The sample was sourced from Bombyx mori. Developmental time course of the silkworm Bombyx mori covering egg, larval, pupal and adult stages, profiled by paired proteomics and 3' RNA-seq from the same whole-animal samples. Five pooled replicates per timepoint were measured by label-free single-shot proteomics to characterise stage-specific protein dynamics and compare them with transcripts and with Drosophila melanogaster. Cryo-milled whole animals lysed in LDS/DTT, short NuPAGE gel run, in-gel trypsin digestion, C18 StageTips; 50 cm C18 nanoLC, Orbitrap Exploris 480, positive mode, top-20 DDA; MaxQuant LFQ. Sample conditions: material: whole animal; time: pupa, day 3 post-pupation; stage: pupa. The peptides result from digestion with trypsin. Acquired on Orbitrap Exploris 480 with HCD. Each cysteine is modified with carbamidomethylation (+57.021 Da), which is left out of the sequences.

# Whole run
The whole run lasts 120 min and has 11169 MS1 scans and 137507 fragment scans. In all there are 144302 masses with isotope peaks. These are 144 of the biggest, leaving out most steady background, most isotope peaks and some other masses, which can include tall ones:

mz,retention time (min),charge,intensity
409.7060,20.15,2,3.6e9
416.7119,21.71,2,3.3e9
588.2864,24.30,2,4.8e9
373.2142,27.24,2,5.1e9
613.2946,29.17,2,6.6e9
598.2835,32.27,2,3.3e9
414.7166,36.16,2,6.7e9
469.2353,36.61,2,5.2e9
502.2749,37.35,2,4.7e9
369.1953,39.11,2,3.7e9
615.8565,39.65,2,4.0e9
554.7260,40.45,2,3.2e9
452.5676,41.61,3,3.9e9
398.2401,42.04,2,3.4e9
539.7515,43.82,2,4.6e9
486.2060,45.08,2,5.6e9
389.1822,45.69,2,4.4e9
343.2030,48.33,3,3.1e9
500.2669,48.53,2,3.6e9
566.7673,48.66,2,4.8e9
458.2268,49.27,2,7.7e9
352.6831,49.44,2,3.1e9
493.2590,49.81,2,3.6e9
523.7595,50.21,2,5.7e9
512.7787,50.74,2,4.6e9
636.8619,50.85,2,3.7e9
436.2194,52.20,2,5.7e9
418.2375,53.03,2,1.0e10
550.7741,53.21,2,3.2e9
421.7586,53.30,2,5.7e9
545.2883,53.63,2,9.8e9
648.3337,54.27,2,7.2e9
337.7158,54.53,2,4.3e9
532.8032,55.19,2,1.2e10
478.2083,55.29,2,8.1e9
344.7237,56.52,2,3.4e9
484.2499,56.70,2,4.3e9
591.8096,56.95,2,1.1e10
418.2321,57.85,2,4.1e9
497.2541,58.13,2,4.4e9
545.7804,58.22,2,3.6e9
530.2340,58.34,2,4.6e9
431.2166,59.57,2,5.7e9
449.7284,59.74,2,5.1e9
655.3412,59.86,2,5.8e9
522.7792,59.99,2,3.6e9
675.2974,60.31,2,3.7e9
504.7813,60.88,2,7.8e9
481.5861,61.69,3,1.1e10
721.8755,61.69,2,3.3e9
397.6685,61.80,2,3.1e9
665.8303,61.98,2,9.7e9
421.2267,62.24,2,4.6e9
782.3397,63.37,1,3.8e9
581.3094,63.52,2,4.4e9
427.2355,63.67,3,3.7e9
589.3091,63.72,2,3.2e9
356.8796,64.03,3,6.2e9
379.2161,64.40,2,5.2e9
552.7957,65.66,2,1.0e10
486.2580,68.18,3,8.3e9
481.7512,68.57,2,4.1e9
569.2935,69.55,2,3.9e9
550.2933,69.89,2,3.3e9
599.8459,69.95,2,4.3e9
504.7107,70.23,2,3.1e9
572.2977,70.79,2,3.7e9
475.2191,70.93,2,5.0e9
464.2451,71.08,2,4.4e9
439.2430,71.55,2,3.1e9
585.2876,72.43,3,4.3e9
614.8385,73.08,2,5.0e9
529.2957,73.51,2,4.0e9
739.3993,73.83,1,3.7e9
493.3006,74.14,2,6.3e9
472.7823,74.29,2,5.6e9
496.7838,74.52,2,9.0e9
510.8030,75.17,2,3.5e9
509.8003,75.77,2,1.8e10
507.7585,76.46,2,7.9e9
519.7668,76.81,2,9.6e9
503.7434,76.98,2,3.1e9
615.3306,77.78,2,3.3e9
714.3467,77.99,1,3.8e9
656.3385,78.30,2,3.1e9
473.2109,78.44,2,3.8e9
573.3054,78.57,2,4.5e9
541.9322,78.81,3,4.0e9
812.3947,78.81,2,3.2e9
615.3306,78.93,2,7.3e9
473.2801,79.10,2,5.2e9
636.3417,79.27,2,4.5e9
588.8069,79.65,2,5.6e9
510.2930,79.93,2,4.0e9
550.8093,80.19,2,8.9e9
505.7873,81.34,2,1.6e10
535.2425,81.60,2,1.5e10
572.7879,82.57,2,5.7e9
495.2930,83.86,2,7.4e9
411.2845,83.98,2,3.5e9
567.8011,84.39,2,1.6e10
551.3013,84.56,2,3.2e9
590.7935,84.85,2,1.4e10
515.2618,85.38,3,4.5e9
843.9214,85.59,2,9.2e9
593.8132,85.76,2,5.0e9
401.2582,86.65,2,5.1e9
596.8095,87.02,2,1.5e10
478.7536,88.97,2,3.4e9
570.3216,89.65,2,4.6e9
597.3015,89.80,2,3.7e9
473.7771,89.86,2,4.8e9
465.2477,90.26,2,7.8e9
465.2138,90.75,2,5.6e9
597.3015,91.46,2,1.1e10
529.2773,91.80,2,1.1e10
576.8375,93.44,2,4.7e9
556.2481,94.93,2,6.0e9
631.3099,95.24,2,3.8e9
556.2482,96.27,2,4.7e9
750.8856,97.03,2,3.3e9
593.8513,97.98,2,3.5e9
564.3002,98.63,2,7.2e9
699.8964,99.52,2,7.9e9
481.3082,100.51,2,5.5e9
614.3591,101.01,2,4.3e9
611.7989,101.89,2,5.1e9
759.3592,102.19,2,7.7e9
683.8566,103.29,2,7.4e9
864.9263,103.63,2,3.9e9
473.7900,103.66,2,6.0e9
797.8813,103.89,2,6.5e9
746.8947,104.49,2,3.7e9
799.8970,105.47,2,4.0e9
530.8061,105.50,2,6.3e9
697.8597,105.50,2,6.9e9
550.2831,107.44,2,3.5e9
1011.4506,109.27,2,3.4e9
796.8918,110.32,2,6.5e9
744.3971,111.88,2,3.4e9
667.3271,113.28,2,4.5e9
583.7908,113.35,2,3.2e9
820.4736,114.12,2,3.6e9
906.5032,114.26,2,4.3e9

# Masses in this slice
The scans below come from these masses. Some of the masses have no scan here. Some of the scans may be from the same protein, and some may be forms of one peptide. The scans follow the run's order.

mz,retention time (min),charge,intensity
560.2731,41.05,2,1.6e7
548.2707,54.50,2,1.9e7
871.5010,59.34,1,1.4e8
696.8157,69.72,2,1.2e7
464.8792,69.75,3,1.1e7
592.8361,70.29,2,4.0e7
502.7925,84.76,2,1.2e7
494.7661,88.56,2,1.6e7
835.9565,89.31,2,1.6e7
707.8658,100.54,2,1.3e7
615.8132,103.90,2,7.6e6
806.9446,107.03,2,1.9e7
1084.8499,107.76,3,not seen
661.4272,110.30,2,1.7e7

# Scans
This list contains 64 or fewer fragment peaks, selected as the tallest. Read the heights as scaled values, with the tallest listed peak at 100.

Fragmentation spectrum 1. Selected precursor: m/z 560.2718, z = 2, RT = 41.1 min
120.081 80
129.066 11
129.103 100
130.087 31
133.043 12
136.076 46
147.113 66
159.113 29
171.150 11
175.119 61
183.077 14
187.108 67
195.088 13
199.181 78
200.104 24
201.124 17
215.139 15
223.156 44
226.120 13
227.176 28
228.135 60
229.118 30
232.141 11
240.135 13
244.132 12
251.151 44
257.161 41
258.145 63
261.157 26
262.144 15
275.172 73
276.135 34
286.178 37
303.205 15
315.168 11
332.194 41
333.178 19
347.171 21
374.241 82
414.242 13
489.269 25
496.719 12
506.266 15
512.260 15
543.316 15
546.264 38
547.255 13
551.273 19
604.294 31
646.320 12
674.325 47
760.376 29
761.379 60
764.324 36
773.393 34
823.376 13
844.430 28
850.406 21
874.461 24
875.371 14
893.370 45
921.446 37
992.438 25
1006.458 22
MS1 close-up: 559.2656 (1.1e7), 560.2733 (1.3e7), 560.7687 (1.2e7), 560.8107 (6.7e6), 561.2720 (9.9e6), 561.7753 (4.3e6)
Labelled peaks: y1 (147.11), y3 (333.18), y5 (489.27), y6 (604.29), y7 (764.32), y8 (893.37), y9 (1006.46), b2 (227.18), y1-H2O (129.10), y1-NH3 (130.09), y2-H2O (244.13), y3-H2O (315.17), a2 (199.18), precursor-H2O++ (551.27), int GVA (228.14), Imm-C(cam) (133.04)
Peptide: ILECN[Deamidated]GVADK
Match probability: 0.99
Other possibilities: -
Source protein: Protein arginine N-methyltransferase domain-containing protein (A0A8R2APN2)

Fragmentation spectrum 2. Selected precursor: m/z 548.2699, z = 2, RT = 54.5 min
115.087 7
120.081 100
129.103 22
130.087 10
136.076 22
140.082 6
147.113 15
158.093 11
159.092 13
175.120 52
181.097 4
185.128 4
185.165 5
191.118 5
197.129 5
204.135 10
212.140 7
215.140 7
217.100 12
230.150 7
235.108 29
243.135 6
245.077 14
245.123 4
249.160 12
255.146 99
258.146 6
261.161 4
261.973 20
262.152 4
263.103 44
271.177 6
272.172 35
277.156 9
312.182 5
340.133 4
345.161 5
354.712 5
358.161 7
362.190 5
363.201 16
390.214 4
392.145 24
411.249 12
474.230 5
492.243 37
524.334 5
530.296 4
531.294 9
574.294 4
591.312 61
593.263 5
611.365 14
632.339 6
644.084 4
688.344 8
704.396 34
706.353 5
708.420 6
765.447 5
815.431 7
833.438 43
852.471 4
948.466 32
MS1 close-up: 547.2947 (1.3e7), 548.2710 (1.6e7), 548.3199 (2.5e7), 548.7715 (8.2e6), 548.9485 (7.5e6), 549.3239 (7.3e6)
Labelled peaks: y1 (175.12), y2 (262.15), y3 (363.20), y4 (492.24), y5 (591.31), y6 (704.40), y7 (833.44), y8 (948.47), b2 (263.10), b3 (392.15), y1-NH3 (158.09), y2-NH3 (245.12), y4-H2O (474.23), y7-H2O (815.43), a2 (235.11), int EL-CO (215.14), int EL (243.14), int DE (245.08), int DEL (358.16), Imm-F (120.08)
Peptide: FDELVETSR
Match probability: 0.99
Other possibilities: -
Source protein: Protein arginine N-methyltransferase domain-containing protein (A0A8R2APN2)

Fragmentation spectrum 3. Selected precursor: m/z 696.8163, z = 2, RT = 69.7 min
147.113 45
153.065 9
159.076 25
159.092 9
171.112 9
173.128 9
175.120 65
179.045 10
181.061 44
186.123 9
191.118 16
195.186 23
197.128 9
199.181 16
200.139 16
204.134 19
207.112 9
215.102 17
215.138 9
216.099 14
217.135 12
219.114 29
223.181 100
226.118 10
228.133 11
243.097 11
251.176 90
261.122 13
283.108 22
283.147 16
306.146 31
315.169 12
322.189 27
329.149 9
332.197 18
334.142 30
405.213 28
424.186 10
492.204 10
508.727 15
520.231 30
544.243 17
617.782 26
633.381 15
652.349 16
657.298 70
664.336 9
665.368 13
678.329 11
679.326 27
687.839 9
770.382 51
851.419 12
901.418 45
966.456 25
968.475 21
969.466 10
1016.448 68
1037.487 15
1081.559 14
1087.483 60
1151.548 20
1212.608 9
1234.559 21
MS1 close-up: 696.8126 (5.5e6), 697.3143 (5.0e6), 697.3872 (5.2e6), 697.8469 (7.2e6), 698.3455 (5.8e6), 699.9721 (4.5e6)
Labelled peaks: y1 (175.12), y3 (405.21), y4 (520.23), y5 (657.30), y6 (770.38), y7 (901.42), y8 (1016.45), y8++ (508.73), y9 (1087.48), y9++ (544.24), y10 (1234.56), y10++ (617.78), b2 (159.08), b3 (306.15), b5 (492.20), int FAD (334.14)
Peptide: SAFADMLHDTER
Match probability: 0.99
Other possibilities: -
Source protein: Protein arginine N-methyltransferase domain-containing protein (A0A8R2APN2)

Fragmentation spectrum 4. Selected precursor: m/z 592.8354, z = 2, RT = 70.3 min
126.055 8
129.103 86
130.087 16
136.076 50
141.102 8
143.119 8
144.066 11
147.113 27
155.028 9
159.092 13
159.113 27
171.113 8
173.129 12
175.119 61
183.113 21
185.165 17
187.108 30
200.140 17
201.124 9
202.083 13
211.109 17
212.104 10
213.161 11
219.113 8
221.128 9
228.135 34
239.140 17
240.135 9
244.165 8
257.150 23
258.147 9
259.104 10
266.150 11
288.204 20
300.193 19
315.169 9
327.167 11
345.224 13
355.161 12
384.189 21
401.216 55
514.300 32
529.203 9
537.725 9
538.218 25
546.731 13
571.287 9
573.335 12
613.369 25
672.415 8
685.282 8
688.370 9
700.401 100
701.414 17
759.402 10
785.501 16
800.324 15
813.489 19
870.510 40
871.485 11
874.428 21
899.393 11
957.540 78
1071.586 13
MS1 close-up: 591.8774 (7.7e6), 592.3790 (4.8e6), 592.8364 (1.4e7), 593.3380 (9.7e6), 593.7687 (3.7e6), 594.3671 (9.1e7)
Labelled peaks: y1 (175.12), y3 (401.22), y4 (514.30), y5 (613.37), y6 (700.40), y7 (813.49), y8 (870.51), y9 (957.54), y10 (1071.59), b2 (228.14), b3 (315.17), y3-NH3 (384.19), b2-NH3 (211.11), b4-NH3 (355.16), a2 (200.14), int GL-CO (143.12), int SV-CO (159.11), int GL (171.11), int LS-CO (173.13), int LS-H2O (183.11), int VI-CO (185.17), int SV (187.11), int LS (201.12), int NS (202.08), int VI (213.16), int SGL-H2O (240.14), int SGL (258.15), int NSG (259.10), int LSV (300.19)
Peptide: LNSGLSVIPER
Match probability: 0.99
Other possibilities: -
Source protein: Protein arginine N-methyltransferase domain-containing protein (A0A8R2APN2)

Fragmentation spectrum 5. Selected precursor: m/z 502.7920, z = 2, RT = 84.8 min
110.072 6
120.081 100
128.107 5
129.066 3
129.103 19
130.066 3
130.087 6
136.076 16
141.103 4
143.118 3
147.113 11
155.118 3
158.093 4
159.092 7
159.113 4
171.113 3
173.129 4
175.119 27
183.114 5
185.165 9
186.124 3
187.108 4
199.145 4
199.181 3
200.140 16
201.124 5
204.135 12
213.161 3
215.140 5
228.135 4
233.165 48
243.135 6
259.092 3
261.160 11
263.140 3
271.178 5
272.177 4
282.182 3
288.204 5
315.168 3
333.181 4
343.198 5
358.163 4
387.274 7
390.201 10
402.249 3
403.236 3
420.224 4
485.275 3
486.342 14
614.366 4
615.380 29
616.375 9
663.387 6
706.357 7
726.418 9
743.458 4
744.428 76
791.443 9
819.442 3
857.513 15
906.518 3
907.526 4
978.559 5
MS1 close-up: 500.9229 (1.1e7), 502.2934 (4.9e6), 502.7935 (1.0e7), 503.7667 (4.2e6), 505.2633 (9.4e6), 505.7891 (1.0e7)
Labelled peaks: y1 (175.12), y2 (288.20), y3 (387.27), y4 (486.34), y5 (615.38), y6 (744.43), y7 (857.51), b2 (261.16), b3 (390.20), y1-NH3 (158.09), y2-NH3 (271.18), y6-H2O (726.42), a2 (233.17), int VL-CO (185.17), int VV (199.15), int VL (213.16), int LE-CO (215.14), int LE (243.14), int EE (259.09), int EEV (358.16), Imm-F (120.08)
Peptide: FLEEVVLR
Match probability: 0.99
Other possibilities: -
Source protein: Symplekin (A0A8R2R488)

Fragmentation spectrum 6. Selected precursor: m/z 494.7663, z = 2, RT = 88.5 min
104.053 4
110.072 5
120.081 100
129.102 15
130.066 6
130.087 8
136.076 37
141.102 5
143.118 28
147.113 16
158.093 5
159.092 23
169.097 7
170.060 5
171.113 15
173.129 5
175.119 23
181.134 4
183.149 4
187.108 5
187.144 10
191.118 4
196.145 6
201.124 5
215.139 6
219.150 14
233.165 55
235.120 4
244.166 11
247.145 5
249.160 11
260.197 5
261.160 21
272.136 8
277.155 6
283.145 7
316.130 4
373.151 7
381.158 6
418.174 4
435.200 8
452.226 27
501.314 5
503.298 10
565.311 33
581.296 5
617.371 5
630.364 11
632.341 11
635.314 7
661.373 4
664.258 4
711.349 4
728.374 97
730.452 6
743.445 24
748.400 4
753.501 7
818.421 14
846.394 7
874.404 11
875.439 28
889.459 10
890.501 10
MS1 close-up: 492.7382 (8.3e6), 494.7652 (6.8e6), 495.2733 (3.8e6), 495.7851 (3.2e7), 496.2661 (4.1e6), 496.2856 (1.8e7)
Labelled peaks: y1 (147.11), y2 (260.20), y4 (503.30), y5 (632.34), y6 (818.42), y7 (889.46), b2 (171.11), y1-H2O (129.10), y1-NH3 (130.09), a2 (143.12), Imm-W (159.09)
Peptide: VAWEGWIK
Match probability: 0.99
Other possibilities: -
Source protein: Symplekin (A0A8R2R488)

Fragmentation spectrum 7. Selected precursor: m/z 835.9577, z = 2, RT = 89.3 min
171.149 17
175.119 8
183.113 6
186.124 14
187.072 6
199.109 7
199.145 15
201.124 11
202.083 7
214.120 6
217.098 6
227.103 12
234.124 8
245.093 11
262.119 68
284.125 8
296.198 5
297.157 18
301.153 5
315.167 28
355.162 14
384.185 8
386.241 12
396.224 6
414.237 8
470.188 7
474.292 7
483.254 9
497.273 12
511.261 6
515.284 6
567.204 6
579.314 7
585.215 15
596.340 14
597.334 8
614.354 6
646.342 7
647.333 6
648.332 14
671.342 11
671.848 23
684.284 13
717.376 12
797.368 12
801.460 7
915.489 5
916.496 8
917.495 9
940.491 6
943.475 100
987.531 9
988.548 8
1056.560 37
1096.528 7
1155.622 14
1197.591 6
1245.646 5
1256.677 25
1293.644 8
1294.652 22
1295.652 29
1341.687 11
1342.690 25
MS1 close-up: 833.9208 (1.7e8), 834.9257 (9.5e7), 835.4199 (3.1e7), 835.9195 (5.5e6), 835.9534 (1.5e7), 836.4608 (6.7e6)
Labelled peaks: y4 (474.29), y6 (646.34), y7 (717.38), y9 (943.48), y10 (1056.56), y11 (1155.62), y12 (1256.68), b2 (201.12), b3 (315.17), b4 (414.24), b5 (515.28), b6 (614.35), b2-H2O (183.11), b3-H2O (297.16), b4-H2O (396.22), b5-H2O (497.27), b6-H2O (596.34), b13-H2O (1293.64), a4 (386.24), int SNV (301.15), int PEAG (355.16), int PEAGD (470.19), int PEAGDD (585.22), b13-H2O M+1 (1294.65), b13-H2O M+2 (1295.65)
Peptide: LSNVTVIPEAGDDVLK with an M+1 precursor
Match probability: 0.99
Other possibilities: -
Source protein: Protein arginine N-methyltransferase domain-containing protein (A0A8R2APN2)

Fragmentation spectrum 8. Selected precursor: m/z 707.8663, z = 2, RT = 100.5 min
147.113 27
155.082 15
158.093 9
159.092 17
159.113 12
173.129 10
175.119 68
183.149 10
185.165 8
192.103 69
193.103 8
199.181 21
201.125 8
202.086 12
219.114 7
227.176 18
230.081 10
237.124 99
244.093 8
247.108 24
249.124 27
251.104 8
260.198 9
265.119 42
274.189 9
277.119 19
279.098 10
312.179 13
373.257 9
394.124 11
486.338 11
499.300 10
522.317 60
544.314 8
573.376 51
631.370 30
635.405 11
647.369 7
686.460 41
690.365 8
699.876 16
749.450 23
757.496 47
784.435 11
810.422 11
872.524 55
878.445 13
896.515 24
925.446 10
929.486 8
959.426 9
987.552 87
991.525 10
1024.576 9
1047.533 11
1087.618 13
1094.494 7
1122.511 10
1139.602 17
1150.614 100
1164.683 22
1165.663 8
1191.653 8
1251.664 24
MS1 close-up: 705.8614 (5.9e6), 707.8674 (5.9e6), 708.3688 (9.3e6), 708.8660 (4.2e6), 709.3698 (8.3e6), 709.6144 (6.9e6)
Labelled peaks: y1 (175.12), y2 (274.19), y3 (373.26), y4 (486.34), y5 (573.38), y6 (686.46), y7 (757.50), y8 (872.52), y9 (987.55), y10 (1150.61), y11 (1251.66), b2 (265.12), y1-NH3 (158.09), b2-H2O (247.11), a2 (237.12), int LS-CO (173.13), int LS (201.13), int YD-CO (251.10), int YD (279.10), int YDD (394.12)
Peptide: YTYDDALSLVVR
Match probability: 0.99
Other possibilities: -
Source protein: AB hydrolase-1 domain-containing protein (A0A8R1WJU0)

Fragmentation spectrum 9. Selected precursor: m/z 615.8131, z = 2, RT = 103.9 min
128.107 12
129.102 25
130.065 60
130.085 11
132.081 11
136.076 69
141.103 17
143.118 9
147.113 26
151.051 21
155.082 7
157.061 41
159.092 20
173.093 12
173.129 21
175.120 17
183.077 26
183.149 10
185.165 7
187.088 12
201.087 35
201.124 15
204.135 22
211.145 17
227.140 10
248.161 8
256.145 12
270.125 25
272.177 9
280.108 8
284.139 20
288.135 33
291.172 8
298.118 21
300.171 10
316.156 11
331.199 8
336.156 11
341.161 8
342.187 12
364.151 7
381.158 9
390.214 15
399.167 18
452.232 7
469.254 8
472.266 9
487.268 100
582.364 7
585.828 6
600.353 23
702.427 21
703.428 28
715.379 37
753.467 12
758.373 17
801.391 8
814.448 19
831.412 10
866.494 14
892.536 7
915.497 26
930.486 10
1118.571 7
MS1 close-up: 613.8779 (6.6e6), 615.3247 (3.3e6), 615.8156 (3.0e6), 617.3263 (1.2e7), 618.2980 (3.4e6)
Labelled peaks: y1 (147.11), y2 (204.14), y3 (390.21), y4 (487.27), y5 (600.35), y6 (715.38), y7 (814.45), y8 (915.50), y1-H2O (129.10), y1-NH3 (130.09), y4-H2O (469.25), b2-H2O (298.12), b3-H2O (399.17), a2 (288.14), int PWG (341.16), Imm-W (159.09)
Peptide: EWTVDLPWGK
Match probability: 0.99
Other possibilities: -
Source protein: AB hydrolase-1 domain-containing protein (A0A8R1WJU0)

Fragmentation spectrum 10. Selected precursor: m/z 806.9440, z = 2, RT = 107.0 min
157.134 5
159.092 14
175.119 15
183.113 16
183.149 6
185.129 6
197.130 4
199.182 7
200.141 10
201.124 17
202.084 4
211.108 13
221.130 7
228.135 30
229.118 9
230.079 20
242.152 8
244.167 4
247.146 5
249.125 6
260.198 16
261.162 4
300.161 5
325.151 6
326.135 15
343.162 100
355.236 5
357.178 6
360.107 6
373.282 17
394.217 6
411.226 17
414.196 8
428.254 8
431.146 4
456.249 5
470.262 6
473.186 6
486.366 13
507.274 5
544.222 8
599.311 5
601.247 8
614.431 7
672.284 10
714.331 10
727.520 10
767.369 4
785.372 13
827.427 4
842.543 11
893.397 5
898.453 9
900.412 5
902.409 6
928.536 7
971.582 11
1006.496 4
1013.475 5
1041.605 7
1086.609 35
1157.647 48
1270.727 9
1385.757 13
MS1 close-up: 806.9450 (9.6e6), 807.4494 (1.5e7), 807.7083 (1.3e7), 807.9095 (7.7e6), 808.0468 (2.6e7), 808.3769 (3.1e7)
Labelled peaks: y2 (260.20), y3 (373.28), y4 (486.37), y5 (614.43), y7 (842.54), y8 (971.58), y9 (1086.61), y10 (1157.65), y11 (1270.73), y12 (1385.76), b2 (228.14), b3 (343.16), b4 (456.25), b2-NH3 (211.11), b3-H2O (325.15), b3-NH3 (326.14), a2 (200.14), a4 (428.25), int LA-CO (157.13), int LA (185.13), int DL-CO (201.12), int ND-CO (202.08), int DL (229.12), int ND (230.08), int LQ (242.15), int LQI (355.24), int DLQ (357.18), int DED (360.11), int DLQI (470.26)
Peptide: LNDLADEDLQIILK
Match probability: 0.99
Other possibilities: -
Source protein: Protein arginine N-methyltransferase domain-containing protein (A0A8R2APN2)

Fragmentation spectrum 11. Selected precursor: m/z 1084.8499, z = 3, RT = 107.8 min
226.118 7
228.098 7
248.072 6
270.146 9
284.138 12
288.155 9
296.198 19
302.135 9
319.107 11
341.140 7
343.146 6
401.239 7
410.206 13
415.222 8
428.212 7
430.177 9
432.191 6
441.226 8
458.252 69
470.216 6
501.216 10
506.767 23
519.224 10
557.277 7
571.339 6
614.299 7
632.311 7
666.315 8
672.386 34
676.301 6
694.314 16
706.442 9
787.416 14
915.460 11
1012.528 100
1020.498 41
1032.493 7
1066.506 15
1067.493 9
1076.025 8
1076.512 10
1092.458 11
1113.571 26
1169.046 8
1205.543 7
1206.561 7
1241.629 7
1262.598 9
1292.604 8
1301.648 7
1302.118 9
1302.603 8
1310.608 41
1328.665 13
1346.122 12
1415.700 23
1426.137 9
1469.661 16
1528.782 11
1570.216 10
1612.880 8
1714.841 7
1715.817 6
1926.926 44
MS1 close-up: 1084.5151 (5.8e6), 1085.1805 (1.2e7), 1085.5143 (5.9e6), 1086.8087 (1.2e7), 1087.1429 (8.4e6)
Labelled peaks: y3 (458.25), y4 (571.34), y5 (672.39), y6 (787.42), y7 (915.46), y8 (1012.53), y8++ (506.77), y9 (1113.57), y9++ (557.28), y10 (1241.63), y11 (1328.67), y12 (1415.70), y13 (1528.78), y15 (1714.84), y17 (1926.93), y18++ (1032.49), y19++ (1076.03), y22++ (1310.61), y23++ (1346.12), y24++ (1426.14), y25++ (1469.66), b4 (401.24), b6 (632.31), b21++ (1169.05), y3-NH3 (441.23), y19-NH3++ (1067.49), y22-NH3++ (1302.12), b3-H2O (296.20), b6-H2O (614.30), int PQ (226.12), int SC (248.07), int SLS-H2O (270.15), int PW (284.14), int SLS (288.16), int SCA (319.11), int LSCA (432.19), int PWWSH (694.31)
Peptide: ISLSCAPWWSHPDADISSQTPQDTIPWR with an M+1 precursor
Match probability: 0.99
Other possibilities: -
Source protein: Protein arginine N-methyltransferase domain-containing protein (A0A8R2APN2)

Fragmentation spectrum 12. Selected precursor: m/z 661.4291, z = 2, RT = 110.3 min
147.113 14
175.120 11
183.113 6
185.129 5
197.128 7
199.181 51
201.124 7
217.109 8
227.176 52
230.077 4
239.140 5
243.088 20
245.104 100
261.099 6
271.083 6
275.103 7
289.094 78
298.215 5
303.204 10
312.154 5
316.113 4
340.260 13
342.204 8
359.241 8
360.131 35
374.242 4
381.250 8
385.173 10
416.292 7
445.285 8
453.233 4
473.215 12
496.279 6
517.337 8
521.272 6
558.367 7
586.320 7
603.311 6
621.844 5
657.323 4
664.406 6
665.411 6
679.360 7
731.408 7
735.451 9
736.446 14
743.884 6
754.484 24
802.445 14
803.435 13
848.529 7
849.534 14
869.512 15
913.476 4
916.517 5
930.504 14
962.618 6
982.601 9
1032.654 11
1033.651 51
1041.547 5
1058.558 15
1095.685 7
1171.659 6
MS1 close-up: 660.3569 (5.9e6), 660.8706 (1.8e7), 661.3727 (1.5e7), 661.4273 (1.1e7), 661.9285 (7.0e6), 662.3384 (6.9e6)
Labelled peaks: y1 (147.11), y3 (374.24), y4 (445.29), y5 (558.37), y7 (754.48), y8 (869.51), y9 (982.60), y10 (1095.69), b2 (227.18), b3 (340.26), a2 (199.18), int DPV (312.15), int LLD (342.20), int PVIA (381.25)
Peptide: LLLLDPVIAVQK
Match probability: 0.99
Other possibilities: -
Source protein: Symplekin (A0A8R2R488)

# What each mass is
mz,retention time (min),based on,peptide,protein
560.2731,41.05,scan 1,ILECN[Deamidated]GVADK,Protein arginine N-methyltransferase domain-containing protein (A0A8R2APN2)
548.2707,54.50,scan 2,FDELVETSR,Protein arginine N-methyltransferase domain-containing protein (A0A8R2APN2)
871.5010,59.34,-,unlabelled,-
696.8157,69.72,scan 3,SAFADMLHDTER,Protein arginine N-methyltransferase domain-containing protein (A0A8R2APN2)
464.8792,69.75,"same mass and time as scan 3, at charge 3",SAFADMLHDTER,Protein arginine N-methyltransferase domain-containing protein (A0A8R2APN2)
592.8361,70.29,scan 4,LNSGLSVIPER,Protein arginine N-methyltransferase domain-containing protein (A0A8R2APN2)
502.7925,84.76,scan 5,FLEEVVLR,Symplekin (A0A8R2R488)
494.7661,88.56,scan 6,VAWEGWIK,Symplekin (A0A8R2R488)
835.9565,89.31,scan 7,LSNVTVIPEAGDDVLK with an M+1 precursor,Protein arginine N-methyltransferase domain-containing protein (A0A8R2APN2)
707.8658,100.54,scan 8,YTYDDALSLVVR,AB hydrolase-1 domain-containing protein (A0A8R1WJU0)
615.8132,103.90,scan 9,EWTVDLPWGK,AB hydrolase-1 domain-containing protein (A0A8R1WJU0)
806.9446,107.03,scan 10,LNDLADEDLQIILK,Protein arginine N-methyltransferase domain-containing protein (A0A8R2APN2)
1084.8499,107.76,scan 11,ISLSCAPWWSHPDADISSQTPQDTIPWR with an M+1 precursor,Protein arginine N-methyltransferase domain-containing protein (A0A8R2APN2)
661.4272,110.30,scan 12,LLLLDPVIAVQK,Symplekin (A0A8R2R488)

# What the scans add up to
- Scans 1, 2, 3, 4, 7, 10 and 11: 7 peptides of Protein arginine N-methyltransferase domain-containing protein (A0A8R2APN2). These scans cover residues 112-123, 185-194, 275-288, 370-397, 530-545, 579-589 and 620-628 of its 765 residues.
- Scans 5, 6 and 12: 3 peptides of Symplekin (A0A8R2R488). These scans cover residues 97-108, 167-174 and 1057-1064 of its 1155 residues.
- Scans 8 and 9: 2 peptides of AB hydrolase-1 domain-containing protein (A0A8R1WJU0). These scans cover residues 8-17 and 169-180 of its 311 residues.